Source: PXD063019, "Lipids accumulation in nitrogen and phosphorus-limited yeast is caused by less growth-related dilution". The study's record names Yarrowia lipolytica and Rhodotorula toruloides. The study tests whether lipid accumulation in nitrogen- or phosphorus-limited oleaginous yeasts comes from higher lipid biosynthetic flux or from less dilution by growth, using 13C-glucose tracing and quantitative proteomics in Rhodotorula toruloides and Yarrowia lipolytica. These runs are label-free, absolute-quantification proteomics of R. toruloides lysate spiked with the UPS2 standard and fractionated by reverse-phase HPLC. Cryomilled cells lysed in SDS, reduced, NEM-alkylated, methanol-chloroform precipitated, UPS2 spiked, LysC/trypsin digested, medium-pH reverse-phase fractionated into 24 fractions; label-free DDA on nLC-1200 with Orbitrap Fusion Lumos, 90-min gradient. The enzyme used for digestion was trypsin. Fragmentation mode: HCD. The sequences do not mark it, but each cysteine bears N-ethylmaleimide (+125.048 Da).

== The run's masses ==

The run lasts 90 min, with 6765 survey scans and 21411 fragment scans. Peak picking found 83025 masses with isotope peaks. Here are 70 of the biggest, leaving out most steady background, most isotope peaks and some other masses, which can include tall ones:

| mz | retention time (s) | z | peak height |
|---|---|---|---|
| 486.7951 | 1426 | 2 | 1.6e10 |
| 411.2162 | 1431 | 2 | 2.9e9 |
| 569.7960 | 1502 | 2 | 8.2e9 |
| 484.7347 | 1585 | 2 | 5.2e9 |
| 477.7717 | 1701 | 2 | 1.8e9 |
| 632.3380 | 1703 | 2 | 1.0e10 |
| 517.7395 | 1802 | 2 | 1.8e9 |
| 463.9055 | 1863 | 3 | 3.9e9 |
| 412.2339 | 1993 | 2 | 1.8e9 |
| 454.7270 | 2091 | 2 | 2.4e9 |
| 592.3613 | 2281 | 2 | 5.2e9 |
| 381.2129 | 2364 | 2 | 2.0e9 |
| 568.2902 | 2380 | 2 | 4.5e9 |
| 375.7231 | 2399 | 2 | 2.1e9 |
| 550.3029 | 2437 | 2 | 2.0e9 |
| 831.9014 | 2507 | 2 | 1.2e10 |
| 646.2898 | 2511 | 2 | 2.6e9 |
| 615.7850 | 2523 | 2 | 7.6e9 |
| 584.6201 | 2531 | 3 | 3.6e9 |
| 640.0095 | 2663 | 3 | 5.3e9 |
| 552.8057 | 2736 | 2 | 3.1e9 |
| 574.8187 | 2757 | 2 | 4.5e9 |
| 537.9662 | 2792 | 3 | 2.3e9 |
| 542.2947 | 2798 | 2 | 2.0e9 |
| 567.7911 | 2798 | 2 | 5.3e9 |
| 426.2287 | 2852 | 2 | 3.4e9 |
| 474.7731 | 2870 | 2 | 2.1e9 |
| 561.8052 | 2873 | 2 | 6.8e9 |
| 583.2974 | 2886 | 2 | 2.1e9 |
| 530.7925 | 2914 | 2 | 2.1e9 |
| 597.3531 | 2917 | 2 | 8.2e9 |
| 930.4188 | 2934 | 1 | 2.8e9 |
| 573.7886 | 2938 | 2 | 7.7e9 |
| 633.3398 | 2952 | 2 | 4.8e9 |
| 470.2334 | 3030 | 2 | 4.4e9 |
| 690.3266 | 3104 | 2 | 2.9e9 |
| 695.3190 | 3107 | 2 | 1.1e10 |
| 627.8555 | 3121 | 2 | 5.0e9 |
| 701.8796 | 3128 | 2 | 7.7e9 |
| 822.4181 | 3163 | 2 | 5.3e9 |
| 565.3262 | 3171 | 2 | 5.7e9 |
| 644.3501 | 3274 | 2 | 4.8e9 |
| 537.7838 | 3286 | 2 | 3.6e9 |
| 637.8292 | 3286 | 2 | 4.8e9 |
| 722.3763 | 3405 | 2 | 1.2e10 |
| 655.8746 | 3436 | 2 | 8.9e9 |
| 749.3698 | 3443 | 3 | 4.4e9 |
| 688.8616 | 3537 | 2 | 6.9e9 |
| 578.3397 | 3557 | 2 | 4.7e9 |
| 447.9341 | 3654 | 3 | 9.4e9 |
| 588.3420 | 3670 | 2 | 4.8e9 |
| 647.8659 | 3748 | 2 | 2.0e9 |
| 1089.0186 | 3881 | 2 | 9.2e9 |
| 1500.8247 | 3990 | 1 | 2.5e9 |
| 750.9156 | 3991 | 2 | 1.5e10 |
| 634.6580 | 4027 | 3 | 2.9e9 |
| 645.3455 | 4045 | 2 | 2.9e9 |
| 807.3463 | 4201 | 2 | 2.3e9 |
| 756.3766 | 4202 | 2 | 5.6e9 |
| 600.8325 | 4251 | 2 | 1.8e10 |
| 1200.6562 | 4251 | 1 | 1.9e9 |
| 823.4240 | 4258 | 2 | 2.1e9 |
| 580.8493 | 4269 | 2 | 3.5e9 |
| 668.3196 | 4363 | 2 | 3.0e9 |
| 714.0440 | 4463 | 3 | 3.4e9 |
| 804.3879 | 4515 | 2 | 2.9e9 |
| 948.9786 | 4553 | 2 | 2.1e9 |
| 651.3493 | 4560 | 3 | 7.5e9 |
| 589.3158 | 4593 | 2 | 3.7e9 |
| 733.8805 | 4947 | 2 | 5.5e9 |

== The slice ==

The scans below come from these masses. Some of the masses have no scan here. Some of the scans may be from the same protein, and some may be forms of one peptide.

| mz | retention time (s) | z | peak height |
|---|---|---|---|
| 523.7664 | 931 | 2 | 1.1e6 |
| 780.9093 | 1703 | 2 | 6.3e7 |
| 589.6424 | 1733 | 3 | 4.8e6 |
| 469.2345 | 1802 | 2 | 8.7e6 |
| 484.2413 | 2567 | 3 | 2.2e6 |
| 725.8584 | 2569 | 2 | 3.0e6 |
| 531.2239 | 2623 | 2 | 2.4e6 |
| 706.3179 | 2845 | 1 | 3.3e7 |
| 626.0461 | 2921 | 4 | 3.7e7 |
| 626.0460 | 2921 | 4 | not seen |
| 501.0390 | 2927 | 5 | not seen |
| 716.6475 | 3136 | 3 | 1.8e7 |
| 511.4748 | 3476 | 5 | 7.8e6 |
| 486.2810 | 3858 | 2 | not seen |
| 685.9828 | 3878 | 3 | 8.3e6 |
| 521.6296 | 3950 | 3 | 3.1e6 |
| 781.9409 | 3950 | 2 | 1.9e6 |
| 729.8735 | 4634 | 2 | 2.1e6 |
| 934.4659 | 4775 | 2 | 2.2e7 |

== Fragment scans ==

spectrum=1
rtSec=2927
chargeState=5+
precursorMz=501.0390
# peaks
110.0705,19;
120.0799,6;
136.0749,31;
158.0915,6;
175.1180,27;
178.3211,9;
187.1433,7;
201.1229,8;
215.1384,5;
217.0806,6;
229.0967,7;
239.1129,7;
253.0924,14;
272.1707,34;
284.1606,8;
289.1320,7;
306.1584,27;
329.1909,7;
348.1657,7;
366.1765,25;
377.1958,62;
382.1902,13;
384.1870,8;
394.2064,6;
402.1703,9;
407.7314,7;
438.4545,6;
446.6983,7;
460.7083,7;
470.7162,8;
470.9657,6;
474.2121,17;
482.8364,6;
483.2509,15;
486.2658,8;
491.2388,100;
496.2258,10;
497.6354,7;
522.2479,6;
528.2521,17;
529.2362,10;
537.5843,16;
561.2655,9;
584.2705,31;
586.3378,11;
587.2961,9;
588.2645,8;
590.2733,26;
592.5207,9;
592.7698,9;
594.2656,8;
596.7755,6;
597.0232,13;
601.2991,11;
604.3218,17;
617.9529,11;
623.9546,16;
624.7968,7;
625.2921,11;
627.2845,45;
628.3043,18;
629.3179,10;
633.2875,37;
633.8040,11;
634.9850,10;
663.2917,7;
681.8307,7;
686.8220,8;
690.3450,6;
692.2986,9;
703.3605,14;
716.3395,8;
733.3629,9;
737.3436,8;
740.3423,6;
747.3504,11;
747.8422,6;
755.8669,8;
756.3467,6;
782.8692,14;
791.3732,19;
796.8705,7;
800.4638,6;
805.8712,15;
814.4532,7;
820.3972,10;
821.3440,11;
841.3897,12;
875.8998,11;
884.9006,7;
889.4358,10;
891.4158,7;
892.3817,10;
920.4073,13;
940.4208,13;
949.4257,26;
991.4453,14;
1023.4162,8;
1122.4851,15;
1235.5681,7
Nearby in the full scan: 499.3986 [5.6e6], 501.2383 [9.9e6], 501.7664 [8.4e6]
Annotation:
175.1180: y(1) +R
306.1584: y(2) +M
377.1958: y(3) +A
491.2388: y(4) +N
604.3218: y(5) +L
733.3629: y(6) +E
820.3972: y(7) +S
633.8040: y(11)^2
690.3450: y(12)^2 +I
755.8669: y(13)^2 +M
625.2921: y(16)^3 +YEA
628.3043: b(5)
791.3732: b(6) +Y
920.4073: b(7) +E
460.7083: b(7)^2
991.4453: b(8) +A
496.2258: b(8)^2
1122.4851: b(9) +M
1235.5681: b(10) +I
686.8220: b(11)^2 +H
737.3436: b(12)^2 +T
805.8712: b(13)^2 +H
537.5843: b(13)^3
841.3897: b(14)^2 +A
561.2655: b(14)^3
884.9006: b(15)^2 +S
590.2733: b(15)^3
949.4257: b(16)^2 +E
633.2875: b(16)^3
158.0915: y(1)-NH3
289.1320: y(2)-NH3
474.2121: y(4)-NH3
587.2961: y(5)-NH3
716.3395: y(6)-NH3
624.7968: y(11)-H2O^2
681.8307: y(12)-NH3^2
747.3504: y(13)-NH3^2
782.8692: y(14)-NH3^2
796.8705: b(13)-H2O^2
875.8998: b(15)-H2O^2
940.4208: b(16)-H2O^2
497.6354: precursor-NH3^5
217.0806: internal SE
239.1129: internal HT
382.1902: internal MIH
529.2362: internal QRDE
110.0705: imm H
136.0749: imm Y
Sequence: VQRDEYEAMIHTHASELNAMR
Match confidence: 99%
Protein: WD40-repeat-containing domain protein (AAT19DRAFT_11894, A0A2S9ZVW7)

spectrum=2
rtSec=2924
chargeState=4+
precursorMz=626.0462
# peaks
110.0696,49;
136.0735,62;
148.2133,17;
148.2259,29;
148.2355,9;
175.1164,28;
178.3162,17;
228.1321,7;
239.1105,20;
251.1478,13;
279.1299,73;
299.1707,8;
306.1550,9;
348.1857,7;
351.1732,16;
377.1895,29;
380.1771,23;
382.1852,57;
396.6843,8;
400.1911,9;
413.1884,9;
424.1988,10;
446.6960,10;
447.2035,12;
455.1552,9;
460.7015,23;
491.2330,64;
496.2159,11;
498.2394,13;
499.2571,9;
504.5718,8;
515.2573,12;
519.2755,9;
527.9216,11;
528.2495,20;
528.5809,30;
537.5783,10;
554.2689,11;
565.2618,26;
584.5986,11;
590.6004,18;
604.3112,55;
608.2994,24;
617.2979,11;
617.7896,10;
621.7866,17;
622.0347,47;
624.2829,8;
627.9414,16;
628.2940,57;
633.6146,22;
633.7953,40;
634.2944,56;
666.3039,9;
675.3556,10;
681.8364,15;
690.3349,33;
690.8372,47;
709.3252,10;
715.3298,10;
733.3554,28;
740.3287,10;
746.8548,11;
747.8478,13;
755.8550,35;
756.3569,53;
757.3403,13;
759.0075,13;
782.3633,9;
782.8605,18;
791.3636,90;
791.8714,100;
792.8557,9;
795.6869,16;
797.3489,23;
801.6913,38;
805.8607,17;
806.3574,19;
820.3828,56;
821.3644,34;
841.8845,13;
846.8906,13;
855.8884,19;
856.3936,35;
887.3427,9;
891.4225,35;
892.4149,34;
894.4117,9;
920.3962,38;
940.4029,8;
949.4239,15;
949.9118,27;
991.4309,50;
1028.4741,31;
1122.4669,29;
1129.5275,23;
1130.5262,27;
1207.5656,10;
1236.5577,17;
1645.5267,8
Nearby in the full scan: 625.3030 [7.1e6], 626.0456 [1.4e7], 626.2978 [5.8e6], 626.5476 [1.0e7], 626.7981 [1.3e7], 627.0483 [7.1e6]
The same neutral mass as scan 1, at another charge and at about the same time. The peaks in common include that scan's y(3), y(4), y(5), y(6), y(7), y(11)^2, y(12)^2 and y(13)^2.
Annotation:
175.1164: y(1) +R
306.1550: y(2) +M
377.1895: y(3) +A
491.2330: y(4) +N
604.3112: y(5) +L
733.3554: y(6) +E
820.3828: y(7) +S
891.4225: y(8) +A
1028.4741: y(9) +H
1129.5275: y(10) +T
565.2618: y(10)^2
633.7953: y(11)^2 +H
690.3349: y(12)^2 +I
755.8550: y(13)^2 +M
527.9216: y(14)^3 +A
855.8884: y(15)^2 +E
228.1321: b(2) +VQ
499.2571: b(4) +RD
628.2940: b(5) +E
791.3636: b(6) +Y
920.3962: b(7) +E
460.7015: b(7)^2
991.4309: b(8) +A
496.2159: b(8)^2
1122.4669: b(9) +M
805.8607: b(13)^2
537.5783: b(13)^3
949.4239: b(16)^2 +ASE
746.8548: y(13)-H2O^2
782.3633: y(14)-H2O^2
782.8605: y(14)-NH3^2
846.8906: y(15)-H2O^2
797.3489: b(13)-NH3^2
940.4029: b(16)-H2O^2
621.7866: precursor-NH3^4
239.1105: internal HT
251.1478: internal IH
382.1852: internal MIH
400.1911: internal QRD
447.2035: internal HTHA
110.0696: imm H
136.0735: imm Y
622.0347: precursor-NH3^4+i
634.2944: y(11)^2+i
690.8372: y(12)^2+i
756.3569: y(13)^2+i
806.3574: b(13)^2+i
856.3936: y(15)^2+i
1130.5262: y(10)+i
Sequence: VQRDEYEAMIHTHASELNAMR
Match confidence: 99%
Protein: WD40-repeat-containing domain protein (AAT19DRAFT_11894, A0A2S9ZVW7)

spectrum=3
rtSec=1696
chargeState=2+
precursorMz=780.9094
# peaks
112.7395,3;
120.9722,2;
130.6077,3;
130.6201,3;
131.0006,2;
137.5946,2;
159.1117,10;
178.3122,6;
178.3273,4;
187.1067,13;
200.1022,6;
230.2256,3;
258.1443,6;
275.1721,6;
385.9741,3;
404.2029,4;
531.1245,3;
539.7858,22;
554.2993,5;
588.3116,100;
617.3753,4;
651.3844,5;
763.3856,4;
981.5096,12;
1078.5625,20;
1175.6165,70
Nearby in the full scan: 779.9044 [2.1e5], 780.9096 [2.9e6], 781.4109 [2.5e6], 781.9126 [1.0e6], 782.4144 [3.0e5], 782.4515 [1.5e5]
Annotation:
554.2993: y(5)
981.5096: y(10)
1078.5625: y(11) +P
539.7858: y(11)^2
1175.6165: y(12) +P
588.3116: y(12)^2
187.1067: b(2) +SV
258.1443: b(3) +A
159.1117: a(2)
200.1022: internal AQ
Sequence: SVAQPPPASTAPGQPR
Match confidence: 90%
Protein: Histone-lysine N-methyltransferase, H3 lysine-79 specific (FGENESH: predicted gene_6.47, A0A0K3CBZ1)

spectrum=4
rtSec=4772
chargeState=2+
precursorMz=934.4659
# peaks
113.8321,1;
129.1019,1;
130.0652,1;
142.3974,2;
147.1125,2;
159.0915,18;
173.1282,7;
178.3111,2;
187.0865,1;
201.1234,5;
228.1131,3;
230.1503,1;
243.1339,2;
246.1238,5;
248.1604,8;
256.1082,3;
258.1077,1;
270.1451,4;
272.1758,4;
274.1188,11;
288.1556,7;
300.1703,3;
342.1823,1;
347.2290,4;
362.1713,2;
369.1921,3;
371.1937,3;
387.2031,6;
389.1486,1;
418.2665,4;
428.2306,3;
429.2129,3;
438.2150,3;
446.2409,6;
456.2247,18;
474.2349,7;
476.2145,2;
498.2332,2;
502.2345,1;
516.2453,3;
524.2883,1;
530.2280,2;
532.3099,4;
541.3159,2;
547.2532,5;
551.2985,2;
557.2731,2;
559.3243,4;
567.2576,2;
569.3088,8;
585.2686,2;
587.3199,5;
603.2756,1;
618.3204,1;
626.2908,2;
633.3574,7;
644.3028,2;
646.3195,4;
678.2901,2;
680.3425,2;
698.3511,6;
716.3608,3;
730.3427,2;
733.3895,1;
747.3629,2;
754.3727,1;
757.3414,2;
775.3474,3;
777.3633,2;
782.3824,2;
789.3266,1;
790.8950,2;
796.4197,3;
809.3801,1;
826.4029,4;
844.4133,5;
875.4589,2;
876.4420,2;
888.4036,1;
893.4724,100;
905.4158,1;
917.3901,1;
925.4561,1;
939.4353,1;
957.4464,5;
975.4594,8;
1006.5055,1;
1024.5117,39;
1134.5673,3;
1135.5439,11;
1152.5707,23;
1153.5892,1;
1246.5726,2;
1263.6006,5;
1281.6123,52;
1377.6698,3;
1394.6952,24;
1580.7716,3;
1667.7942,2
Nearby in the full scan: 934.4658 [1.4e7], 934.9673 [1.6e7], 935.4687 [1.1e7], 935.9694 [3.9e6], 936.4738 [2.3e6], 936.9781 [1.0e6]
Annotation:
147.1125: y(1) +K
248.1604: y(2) +T
347.2290: y(3) +V
418.2665: y(4) +A
532.3099: y(5) +N
633.3574: y(6) +T
796.4197: y(7) +Y
893.4724: y(8) +P
1024.5117: y(9) +M
1152.5707: y(10) +Q
1281.6123: y(11) +E
1394.6952: y(12) +L
1580.7716: y(13) +W
790.8950: y(13)^2
201.1234: b(2) +SL
288.1556: b(3) +S
474.2349: b(4) +W
587.3199: b(5) +L
716.3608: b(6) +E
844.4133: b(7) +Q
975.4594: b(8) +M
129.1019: y(1)-H2O
230.1503: y(2)-H2O
875.4589: y(8)-H2O
876.4420: y(8)-NH3
1006.5055: y(9)-H2O
1134.5673: y(10)-H2O
1135.5439: y(10)-NH3
1263.6006: y(11)-H2O
1377.6698: y(12)-NH3
782.3824: y(13)-NH3^2
270.1451: b(3)-H2O
456.2247: b(4)-H2O
569.3088: b(5)-H2O
698.3511: b(6)-H2O
826.4029: b(7)-H2O
957.4464: b(8)-H2O
173.1282: a(2)
446.2409: a(4)
559.3243: a(5)
925.4561: precursor-H2O^2
243.1339: internal LE
246.1238: internal SW-CO
256.1082: internal SW-H2O
258.1077: internal EQ
272.1758: internal WL-CO
274.1188: internal SW
300.1703: internal WL
362.1713: internal PYT
369.1921: internal LSW-H2O
371.1937: internal LEQ
387.2031: internal LSW
389.1486: internal EQM
429.2129: internal WLE
476.2145: internal PYTN
502.2345: internal LEQM
516.2453: internal SWLE
547.2532: internal PYTNA
557.2731: internal WLEQ
646.3195: internal PYTNAV
159.0915: imm W
Sequence: SLSWLEQMPYTNAVTK
Match confidence: 99%
Protein: sterol 22-desaturase (AAT19DRAFT_11716, A0A2S9ZWG3)

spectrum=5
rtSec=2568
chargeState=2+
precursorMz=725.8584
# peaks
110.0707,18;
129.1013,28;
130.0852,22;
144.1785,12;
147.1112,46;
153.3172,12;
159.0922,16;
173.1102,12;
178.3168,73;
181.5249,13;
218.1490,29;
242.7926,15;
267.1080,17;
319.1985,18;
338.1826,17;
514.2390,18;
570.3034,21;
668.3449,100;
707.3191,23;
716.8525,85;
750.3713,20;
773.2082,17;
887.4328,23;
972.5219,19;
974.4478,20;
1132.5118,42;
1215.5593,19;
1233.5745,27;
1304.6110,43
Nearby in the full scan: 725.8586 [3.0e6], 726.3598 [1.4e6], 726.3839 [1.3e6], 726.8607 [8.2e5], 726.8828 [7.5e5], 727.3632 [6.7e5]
Annotation:
147.1112: y(1) +K
218.1490: y(2) +A
319.1985: y(3) +T
750.3713: y(7)
668.3449: y(12)^2
570.3034: b(5)
887.4328: b(7) +MW
974.4478: b(8) +S
1132.5118: b(10) +SA
1233.5745: b(11) +T
1304.6110: b(12) +A
129.1013: y(1)-H2O
130.0852: y(1)-NH3
1215.5593: b(11)-H2O
716.8525: precursor-H2O^2
159.0922: imm W
Sequence: DRGIQMWSSATAK
Match confidence: 99%
Protein: WD40-repeat-containing domain protein (AAT19DRAFT_11894, A0A2S9ZVW7)

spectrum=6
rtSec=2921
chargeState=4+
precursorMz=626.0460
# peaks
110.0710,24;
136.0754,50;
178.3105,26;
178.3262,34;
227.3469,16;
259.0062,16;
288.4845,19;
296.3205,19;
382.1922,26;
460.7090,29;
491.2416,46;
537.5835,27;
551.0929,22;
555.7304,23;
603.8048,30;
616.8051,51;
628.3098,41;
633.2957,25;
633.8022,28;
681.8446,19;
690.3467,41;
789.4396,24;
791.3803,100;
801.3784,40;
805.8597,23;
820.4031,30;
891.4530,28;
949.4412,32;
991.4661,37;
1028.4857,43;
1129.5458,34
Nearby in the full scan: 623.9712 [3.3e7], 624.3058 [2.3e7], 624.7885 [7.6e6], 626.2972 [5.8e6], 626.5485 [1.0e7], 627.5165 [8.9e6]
Same precursor as scan 2 and at about the same time. Recurring here: that scan's b(13)^2, b(13)^3, b(16)^2, y(4), y(9), y(10), y(11)^2 and y(12)^2.
Annotation:
491.2416: y(4)
820.4031: y(7) +SEL
891.4530: y(8) +A
1028.4857: y(9) +H
1129.5458: y(10) +T
633.8022: y(11)^2 +H
690.3467: y(12)^2 +I
801.3784: y(20)^3
628.3098: b(5)
791.3803: b(6) +Y
460.7090: b(7)^2 +E
991.4661: b(8) +A
805.8597: b(13)^2
537.5835: b(13)^3
949.4412: b(16)^2 +ASE
633.2957: b(16)^3
681.8446: y(12)-NH3^2
382.1922: internal MIH
110.0710: imm H
136.0754: imm Y
Sequence: VQRDEYEAMIHTHASELNAMR
Match confidence: 99%
Protein: WD40-repeat-containing domain protein (AAT19DRAFT_11894, A0A2S9ZVW7)

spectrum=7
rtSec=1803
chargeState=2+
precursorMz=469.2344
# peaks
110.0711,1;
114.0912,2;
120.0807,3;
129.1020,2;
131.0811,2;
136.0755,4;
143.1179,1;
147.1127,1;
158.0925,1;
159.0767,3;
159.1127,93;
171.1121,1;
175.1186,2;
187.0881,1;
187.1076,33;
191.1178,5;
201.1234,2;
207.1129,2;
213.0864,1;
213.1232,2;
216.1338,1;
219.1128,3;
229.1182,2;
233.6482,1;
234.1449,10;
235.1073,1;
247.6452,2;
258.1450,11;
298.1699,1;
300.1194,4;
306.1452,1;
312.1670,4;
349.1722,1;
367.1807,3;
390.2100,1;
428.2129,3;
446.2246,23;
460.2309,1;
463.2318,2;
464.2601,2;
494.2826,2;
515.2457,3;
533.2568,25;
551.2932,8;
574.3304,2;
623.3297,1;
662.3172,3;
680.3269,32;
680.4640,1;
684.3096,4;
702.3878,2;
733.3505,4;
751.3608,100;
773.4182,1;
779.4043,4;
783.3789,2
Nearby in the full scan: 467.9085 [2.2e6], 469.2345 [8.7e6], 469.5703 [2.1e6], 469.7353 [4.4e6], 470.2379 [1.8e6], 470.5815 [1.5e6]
Annotation:
147.1127: y(1) +K
234.1449: y(2) +S
349.1722: y(3) +D
446.2246: y(4) +P
533.2568: y(5) +S
680.3269: y(6) +F
751.3608: y(7) +A
187.1076: b(2) +SV
258.1450: b(3) +A
129.1020: y(1)-H2O
216.1338: y(2)-H2O
428.2129: y(4)-H2O
515.2457: y(5)-H2O
662.3172: y(6)-H2O
733.3505: y(7)-H2O
367.1807: y(7)-H2O^2
159.1127: a(2)
460.2309: precursor-H2O^2
143.1179: internal VA-CO
171.1121: internal VA
191.1178: internal AF-CO
207.1129: internal FS-CO
213.0864: internal PD
219.1128: internal AF
235.1073: internal FS
300.1194: internal SPD
306.1452: internal AFS
120.0807: imm F
Sequence: SVAFSPDSK
Match confidence: 99%
Protein: WD40-repeat-containing domain protein (AAT19DRAFT_11894, A0A2S9ZVW7)

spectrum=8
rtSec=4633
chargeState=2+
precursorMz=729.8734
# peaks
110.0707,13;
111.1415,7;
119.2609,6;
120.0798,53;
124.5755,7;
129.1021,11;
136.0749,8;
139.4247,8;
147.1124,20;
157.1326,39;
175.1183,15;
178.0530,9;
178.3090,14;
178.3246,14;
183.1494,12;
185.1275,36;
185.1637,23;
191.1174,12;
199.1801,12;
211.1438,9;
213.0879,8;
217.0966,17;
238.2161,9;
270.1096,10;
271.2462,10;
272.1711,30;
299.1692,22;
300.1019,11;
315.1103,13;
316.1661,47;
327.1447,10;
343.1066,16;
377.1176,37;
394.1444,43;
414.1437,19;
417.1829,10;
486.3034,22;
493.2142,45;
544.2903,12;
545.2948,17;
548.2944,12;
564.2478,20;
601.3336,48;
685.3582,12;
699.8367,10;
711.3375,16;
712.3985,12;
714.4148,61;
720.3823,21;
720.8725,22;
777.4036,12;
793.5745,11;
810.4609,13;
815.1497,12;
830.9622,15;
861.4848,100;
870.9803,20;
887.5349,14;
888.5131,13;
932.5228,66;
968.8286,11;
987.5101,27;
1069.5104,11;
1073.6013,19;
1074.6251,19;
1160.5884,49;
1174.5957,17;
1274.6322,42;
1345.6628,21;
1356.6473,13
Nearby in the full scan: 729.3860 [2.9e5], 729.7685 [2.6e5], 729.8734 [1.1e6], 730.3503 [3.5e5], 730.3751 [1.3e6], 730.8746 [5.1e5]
Annotation:
175.1183: y(1) +R
272.1711: y(2) +P
486.3034: y(4) +TL
601.3336: y(5) +D
714.4148: y(6) +I
861.4848: y(7) +F
932.5228: y(8) +A
1160.5884: y(9) +C
1274.6322: y(10) +N
1345.6628: y(11) +A
185.1275: b(2) +LA
299.1692: b(3) +N
157.1326: a(2)
720.8725: precursor-H2O^2
183.1494: internal LP-CO
211.1438: internal LP
300.1019: internal CA
315.1103: internal NC-CO
343.1066: internal NC
414.1437: internal ANC
120.0798: imm F
Sequence: LANCAFIDTLPR
Match confidence: 99%
Protein: BY PROTMAP: gi|472587257|gb|EMS24756.1| ABC transporter [Rhodosporidium toruloides NP11] gi|647401184|emb|CDR47255.1| RHTO0S14e01134g1_1 [Rhodosporidium toruloides] (FGENESH: predicted gene_2.547, A0A0K3CA36)

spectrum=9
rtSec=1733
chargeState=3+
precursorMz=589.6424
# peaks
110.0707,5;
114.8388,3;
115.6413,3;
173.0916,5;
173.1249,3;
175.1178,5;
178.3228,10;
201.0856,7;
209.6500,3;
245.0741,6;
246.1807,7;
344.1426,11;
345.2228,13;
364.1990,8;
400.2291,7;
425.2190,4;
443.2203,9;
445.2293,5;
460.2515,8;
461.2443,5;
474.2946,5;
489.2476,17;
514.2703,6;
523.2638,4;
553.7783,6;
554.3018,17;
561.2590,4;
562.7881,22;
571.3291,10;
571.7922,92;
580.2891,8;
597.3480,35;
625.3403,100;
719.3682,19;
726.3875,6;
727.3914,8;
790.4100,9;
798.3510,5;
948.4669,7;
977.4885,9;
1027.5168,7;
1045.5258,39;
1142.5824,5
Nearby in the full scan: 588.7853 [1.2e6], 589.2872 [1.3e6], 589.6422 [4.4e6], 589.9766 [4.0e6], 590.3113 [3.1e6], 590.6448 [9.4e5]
Annotation: -
Sequence: unknown

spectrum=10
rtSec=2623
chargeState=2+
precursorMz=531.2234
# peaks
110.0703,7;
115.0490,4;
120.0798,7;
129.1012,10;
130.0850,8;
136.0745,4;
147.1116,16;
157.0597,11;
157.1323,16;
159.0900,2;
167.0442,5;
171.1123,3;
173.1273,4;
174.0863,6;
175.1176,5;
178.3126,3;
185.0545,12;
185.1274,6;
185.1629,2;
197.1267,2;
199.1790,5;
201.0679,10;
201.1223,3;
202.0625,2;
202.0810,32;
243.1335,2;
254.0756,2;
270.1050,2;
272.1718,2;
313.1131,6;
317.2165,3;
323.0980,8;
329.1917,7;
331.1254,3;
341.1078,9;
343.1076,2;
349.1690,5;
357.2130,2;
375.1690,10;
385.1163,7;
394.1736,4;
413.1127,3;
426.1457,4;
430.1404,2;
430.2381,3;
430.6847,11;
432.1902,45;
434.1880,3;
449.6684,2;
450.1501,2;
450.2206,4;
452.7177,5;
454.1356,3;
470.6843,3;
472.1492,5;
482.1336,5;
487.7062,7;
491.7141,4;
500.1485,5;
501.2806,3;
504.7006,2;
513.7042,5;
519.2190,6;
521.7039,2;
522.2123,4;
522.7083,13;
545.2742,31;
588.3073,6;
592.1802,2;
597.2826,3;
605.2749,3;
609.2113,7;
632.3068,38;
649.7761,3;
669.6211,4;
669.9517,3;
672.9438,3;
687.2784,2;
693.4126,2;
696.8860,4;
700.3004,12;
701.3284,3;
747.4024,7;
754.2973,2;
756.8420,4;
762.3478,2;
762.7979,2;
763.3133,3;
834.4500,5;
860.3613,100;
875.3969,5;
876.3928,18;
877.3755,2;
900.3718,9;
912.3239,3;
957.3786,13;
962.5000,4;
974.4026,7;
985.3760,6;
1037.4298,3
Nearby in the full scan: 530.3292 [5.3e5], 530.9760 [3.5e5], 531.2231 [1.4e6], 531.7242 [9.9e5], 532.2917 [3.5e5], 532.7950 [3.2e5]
Annotation:
147.1116: y(1) +K
375.1690: y(2) +C
432.1902: y(3) +G
545.2742: y(4) +L
632.3068: y(5) +S
860.3613: y(6) +C
430.6847: y(6)^2
974.4026: y(7) +N
487.7062: y(7)^2
202.0810: b(2) +SN
430.1404: b(3) +C
687.2784: b(6) +SLG
129.1012: y(1)-H2O
130.0850: y(1)-NH3
957.3786: y(7)-NH3
185.0545: b(2)-NH3
413.1127: b(3)-NH3
500.1485: b(4)-NH3
174.0863: a(2)
522.2123: precursor-H2O^2
522.7083: precursor-NH3^2
171.1123: internal LG
173.1273: internal SL-CO
201.1223: internal SL
343.1076: internal NC
Sequence: SNCSLGCK
Match confidence: 99%
Protein: BY PROTMAP: gi|472584610|gb|EMS22196.1| protein of carbohydrate kinase, FGGY type family [Rhodosporidium toruloides NP11] gi|647399283|emb|CDR43850.1| RHTO0S08e07008g1_1 [Rhodosporidium toruloides] (FGENESH: predicted gene_5.543, A0A0K3CEY9)

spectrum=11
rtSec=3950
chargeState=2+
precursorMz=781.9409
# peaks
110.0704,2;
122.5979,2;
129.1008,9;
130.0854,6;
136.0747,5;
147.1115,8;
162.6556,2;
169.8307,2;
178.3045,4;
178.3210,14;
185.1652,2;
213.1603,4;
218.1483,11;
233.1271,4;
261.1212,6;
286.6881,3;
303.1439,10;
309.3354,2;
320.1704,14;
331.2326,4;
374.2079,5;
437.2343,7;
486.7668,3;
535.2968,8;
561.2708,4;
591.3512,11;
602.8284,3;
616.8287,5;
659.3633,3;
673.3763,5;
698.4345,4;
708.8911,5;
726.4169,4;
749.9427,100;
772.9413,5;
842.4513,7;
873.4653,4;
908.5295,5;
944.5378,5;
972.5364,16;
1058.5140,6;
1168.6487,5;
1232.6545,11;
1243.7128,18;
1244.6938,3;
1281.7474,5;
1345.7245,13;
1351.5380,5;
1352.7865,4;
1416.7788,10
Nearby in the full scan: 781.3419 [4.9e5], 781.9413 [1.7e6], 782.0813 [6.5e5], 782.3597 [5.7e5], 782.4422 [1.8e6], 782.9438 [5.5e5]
Annotation:
147.1115: y(1) +K
218.1483: y(2) +A
331.2326: y(3) +L
591.3512: y(5) +PY
1243.7128: y(11)
320.1704: b(2) +YR
726.4169: b(6)
873.4653: b(7) +M(+15.99)
437.2343: b(7)^2
972.5364: b(8) +V
486.7668: b(8)^2
535.2968: b(9)^2 +P
1232.6545: b(10) +Y
616.8287: b(10)^2
1345.7245: b(11) +L
673.3763: b(11)^2
1416.7788: b(12) +A
708.8911: b(12)^2
129.1008: y(1)-H2O
130.0854: y(1)-NH3
303.1439: b(2)-NH3
908.5295: b(8)-CH4SO
1168.6487: b(10)-CH4SO
698.4345: a(6)
944.5378: a(8)
749.9427: precursor-CH4SO^2
772.9413: precursor-H2O^2
185.1652: internal VI-CO
213.1603: internal VI
233.1271: internal PY-CO
261.1212: internal PY
374.2079: internal PYL
136.0747: imm Y
Sequence: YRPPVIM(+15.99)VPYLAK
Match confidence: 99%
Protein: sterol 22-desaturase (AAT19DRAFT_11716, A0A2S9ZWG3)

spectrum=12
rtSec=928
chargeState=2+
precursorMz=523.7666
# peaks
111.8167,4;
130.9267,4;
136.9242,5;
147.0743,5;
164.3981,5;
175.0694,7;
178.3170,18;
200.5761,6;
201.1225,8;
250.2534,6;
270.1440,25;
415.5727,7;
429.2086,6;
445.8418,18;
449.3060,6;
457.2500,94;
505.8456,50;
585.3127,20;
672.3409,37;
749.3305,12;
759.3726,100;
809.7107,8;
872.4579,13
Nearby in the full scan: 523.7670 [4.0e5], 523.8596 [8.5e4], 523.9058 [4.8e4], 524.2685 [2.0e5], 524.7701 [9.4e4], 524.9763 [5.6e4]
Annotation:
457.2500: y(5)
585.3127: y(6) +Q
672.3409: y(7) +S
759.3726: y(8) +S
872.4579: y(9) +I
175.0694: b(2) +SS
270.1440: b(3)-H2O
147.0743: a(2)
201.1225: internal SI
Sequence: SSISSQPGAGR
Match confidence: 98%
Protein: WD40-repeat-containing domain protein (AAT19DRAFT_11894, A0A2S9ZVW7)

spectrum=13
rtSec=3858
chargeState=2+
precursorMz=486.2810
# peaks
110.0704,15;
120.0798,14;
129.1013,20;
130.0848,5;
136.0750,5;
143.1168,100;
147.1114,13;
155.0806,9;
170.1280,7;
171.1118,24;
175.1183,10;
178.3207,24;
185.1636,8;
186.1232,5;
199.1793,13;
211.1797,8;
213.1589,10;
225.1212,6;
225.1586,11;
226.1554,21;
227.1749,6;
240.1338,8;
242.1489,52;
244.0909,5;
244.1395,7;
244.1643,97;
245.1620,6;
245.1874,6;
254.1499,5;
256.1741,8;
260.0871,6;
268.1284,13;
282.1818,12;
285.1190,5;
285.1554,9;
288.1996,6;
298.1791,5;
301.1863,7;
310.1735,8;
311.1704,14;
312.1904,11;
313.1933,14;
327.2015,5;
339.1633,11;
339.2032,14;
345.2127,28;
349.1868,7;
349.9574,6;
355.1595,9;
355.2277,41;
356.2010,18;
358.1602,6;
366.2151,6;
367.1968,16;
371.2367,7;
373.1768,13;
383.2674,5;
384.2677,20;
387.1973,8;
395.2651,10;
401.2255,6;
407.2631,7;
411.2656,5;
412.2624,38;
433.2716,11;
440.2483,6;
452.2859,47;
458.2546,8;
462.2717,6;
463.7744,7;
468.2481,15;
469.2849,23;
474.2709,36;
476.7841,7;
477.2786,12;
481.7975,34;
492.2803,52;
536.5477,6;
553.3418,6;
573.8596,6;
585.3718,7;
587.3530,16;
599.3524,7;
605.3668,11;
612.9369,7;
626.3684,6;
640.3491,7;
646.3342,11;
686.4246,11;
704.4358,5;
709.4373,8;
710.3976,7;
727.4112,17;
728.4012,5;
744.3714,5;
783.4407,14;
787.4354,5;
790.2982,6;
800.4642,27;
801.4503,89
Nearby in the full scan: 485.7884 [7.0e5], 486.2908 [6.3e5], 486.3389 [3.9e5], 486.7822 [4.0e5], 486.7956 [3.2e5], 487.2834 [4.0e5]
Annotation:
147.1114: y(1) +K
244.1643: y(2) +P
345.2127: y(3) +T
492.2803: y(4) +F
605.3668: y(5) +L
704.4358: y(6) +V
801.4503: y(7) +N(-17.03)
401.2255: y(7)^2
171.1118: b(2) +GL
268.1284: b(3) +N(-17.03)
367.1968: b(4) +V
728.4012: b(7) +LFT
129.1013: y(1)-H2O
130.0848: y(1)-NH3
226.1554: y(2)-H2O
327.2015: y(3)-H2O
474.2709: y(4)-H2O
587.3530: y(5)-H2O
686.4246: y(6)-H2O
783.4407: y(7)-H2O
349.1868: b(4)-H2O
462.2717: b(5)-H2O
710.3976: b(7)-H2O
143.1168: a(2)
240.1338: a(3)
339.2032: a(4)
477.2786: precursor-H2O^2
185.1636: internal VL-CO
213.1589: internal VL
310.1735: internal LN(-17.03)V
120.0798: imm F
Sequence: GLN(-17.03)VLFTPK
Match confidence: 75%
Protein: sterol 22-desaturase (AAT19DRAFT_11716, A0A2S9ZWG3), if the peptide is right

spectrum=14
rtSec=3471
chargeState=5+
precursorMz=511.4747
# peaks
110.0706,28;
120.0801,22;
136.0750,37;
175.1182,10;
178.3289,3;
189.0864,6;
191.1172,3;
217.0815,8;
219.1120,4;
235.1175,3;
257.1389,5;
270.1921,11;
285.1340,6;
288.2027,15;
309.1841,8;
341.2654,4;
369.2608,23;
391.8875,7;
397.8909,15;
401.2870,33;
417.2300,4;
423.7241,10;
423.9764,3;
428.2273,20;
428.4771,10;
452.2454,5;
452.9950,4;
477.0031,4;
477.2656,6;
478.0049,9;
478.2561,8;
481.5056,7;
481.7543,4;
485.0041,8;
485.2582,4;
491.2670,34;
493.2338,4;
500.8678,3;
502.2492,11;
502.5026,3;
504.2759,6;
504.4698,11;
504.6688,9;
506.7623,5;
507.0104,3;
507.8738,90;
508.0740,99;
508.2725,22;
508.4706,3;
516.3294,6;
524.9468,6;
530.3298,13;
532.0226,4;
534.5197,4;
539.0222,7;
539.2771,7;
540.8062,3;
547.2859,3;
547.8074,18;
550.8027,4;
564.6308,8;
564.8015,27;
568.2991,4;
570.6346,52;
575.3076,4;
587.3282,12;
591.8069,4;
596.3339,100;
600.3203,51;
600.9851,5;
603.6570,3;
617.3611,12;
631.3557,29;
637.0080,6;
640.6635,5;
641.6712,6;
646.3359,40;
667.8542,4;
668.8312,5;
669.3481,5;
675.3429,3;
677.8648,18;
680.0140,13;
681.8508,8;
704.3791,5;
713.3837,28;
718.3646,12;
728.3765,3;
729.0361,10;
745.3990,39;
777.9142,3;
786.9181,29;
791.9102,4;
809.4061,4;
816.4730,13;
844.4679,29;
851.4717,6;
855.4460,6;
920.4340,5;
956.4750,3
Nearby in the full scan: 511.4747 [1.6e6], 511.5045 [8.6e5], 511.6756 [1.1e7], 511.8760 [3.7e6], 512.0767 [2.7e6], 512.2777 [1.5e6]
Annotation:
175.1182: y(1) +R
288.2027: y(2) +L
401.2870: y(3) +I
530.3298: y(4) +E
617.3611: y(5) +S
309.1841: y(5)^2
851.4717: y(7) +PH
547.8074: y(9)^2 +SR
596.3339: y(10)^2 +P
397.8909: y(10)^3
677.8648: y(11)^2 +Y
452.2454: y(11)^3
713.3837: y(12)^2 +A
786.9181: y(13)^2 +F
524.9468: y(13)^3
855.4460: y(14)^2 +H
570.6346: y(14)^3
603.6570: y(15)^3 +V
641.6712: y(16)^3 +N
680.0140: y(17)^3 +D
729.0361: y(18)^3 +F
270.1921: b(2) +RL
369.2608: b(3) +V
516.3294: b(4) +F
631.3557: b(5) +D
745.3990: b(6) +N
844.4679: b(7) +V
491.2670: b(8)^2 +H
564.8015: b(9)^2 +F
600.3203: b(10)^2 +A
681.8508: b(11)^2 +Y
568.2991: b(14)^3 +PSR
646.3359: b(16)^3 +PH
675.3429: b(17)^3 +S
718.3646: b(18)^3 +E
587.3282: y(10)-H2O^2
669.3481: y(11)-NH3^2
704.3791: y(12)-H2O^2
777.9142: y(13)-H2O^2
728.3765: b(6)-NH3
591.8069: b(10)-NH3^2
341.2654: a(3)
816.4730: a(7)
507.8738: precursor-H2O^5
508.0740: precursor-NH3^5
189.0864: internal SE-CO
191.1172: internal FA-CO
217.0815: internal SE
219.1120: internal FA
235.1175: internal PH
257.1389: internal HF-CO
285.1340: internal HF
575.3076: internal PSRPH
110.0706: imm H
120.0801: imm F
136.0750: imm Y
508.2725: precursor-NH3^5+i
508.4706: precursor-NH3^5+2i
Sequence: RLVFDNVHFAYPSRPHSEILR
Match confidence: 99%
Protein: BY PROTMAP: gi|472587257|gb|EMS24756.1| ABC transporter [Rhodosporidium toruloides NP11] gi|647401184|emb|CDR47255.1| RHTO0S14e01134g1_1 [Rhodosporidium toruloides] (FGENESH: predicted gene_2.547, A0A0K3CA36)

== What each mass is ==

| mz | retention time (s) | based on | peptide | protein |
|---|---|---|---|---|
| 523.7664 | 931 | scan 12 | SSISSQPGAGR | WD40-repeat-containing domain protein (A0A2S9ZVW7) |
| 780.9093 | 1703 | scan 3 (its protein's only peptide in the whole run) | SVAQPPPASTAPGQPR | Histone-lysine N-methyltransferase, H3 lysine-79 specific (A0A0K3CBZ1) (rests on one peptide) |
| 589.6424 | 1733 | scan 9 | unassigned | - |
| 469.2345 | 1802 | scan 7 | SVAFSPDSK | WD40-repeat-containing domain protein (A0A2S9ZVW7) |
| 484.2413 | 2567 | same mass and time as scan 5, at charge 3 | DRGIQMWSSATAK | WD40-repeat-containing domain protein (A0A2S9ZVW7) |
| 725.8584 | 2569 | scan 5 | DRGIQMWSSATAK | WD40-repeat-containing domain protein (A0A2S9ZVW7) |
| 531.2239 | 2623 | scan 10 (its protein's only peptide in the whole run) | SNCSLGCK | BY PROTMAP: gi|472584610|gb|EMS22196.1| protein of carbohydrate kinase, FGGY type family [Rhodosporidium toruloides NP11] gi|647399283|emb|CDR43850.1| RHTO0S08e07008g1_1 [Rhodosporidium toruloides] (A0A0K3CEY9) (rests on one peptide) |
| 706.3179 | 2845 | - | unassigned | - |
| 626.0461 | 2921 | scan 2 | VQRDEYEAMIHTHASELNAMR | WD40-repeat-containing domain protein (A0A2S9ZVW7) |
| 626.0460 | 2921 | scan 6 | VQRDEYEAMIHTHASELNAMR | WD40-repeat-containing domain protein (A0A2S9ZVW7) |
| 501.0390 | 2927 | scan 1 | VQRDEYEAMIHTHASELNAMR | WD40-repeat-containing domain protein (A0A2S9ZVW7) |
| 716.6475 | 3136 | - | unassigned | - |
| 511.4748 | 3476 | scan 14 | RLVFDNVHFAYPSRPHSEILR | BY PROTMAP: gi|472587257|gb|EMS24756.1| ABC transporter [Rhodosporidium toruloides NP11] gi|647401184|emb|CDR47255.1| RHTO0S14e01134g1_1 [Rhodosporidium toruloides] (A0A0K3CA36) |
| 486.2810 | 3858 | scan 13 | GLN(-17.03)VLFTPK (uncertain) | sterol 22-desaturase (A0A2S9ZWG3), if the peptide is right |
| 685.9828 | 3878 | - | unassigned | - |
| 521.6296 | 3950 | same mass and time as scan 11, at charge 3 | YRPPVIM(+15.99)VPYLAK | sterol 22-desaturase (A0A2S9ZWG3) |
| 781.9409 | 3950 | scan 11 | YRPPVIM(+15.99)VPYLAK | sterol 22-desaturase (A0A2S9ZWG3) |
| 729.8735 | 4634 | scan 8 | LANCAFIDTLPR | BY PROTMAP: gi|472587257|gb|EMS24756.1| ABC transporter [Rhodosporidium toruloides NP11] gi|647401184|emb|CDR47255.1| RHTO0S14e01134g1_1 [Rhodosporidium toruloides] (A0A0K3CA36) |
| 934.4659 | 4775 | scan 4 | SLSWLEQMPYTNAVTK | sterol 22-desaturase (A0A2S9ZWG3) |

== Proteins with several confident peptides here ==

- Scans 1, 2, 5, 6, 7 and 12: 4 peptides of WD40-repeat-containing domain protein (AAT19DRAFT_11894, A0A2S9ZVW7). These scans cover residues 131-151, 191-201, 536-544 and 613-625 of its 669 residues.
- Scans 4 and 11: 2 peptides of sterol 22-desaturase (AAT19DRAFT_11716, A0A2S9ZWG3). These scans cover residues 357-372 and 377-389 of its 514 residues. Scan 13 may belong here too.
- Scans 8 and 14: 2 peptides of BY PROTMAP: gi|472587257|gb|EMS24756.1| ABC transporter [Rhodosporidium toruloides NP11] gi|647401184|emb|CDR47255.1| RHTO0S14e01134g1_1 [Rhodosporidium toruloides] (FGENESH: predicted gene_2.547, A0A0K3CA36). These scans cover residues 498-518 and 613-624 of its 757 residues.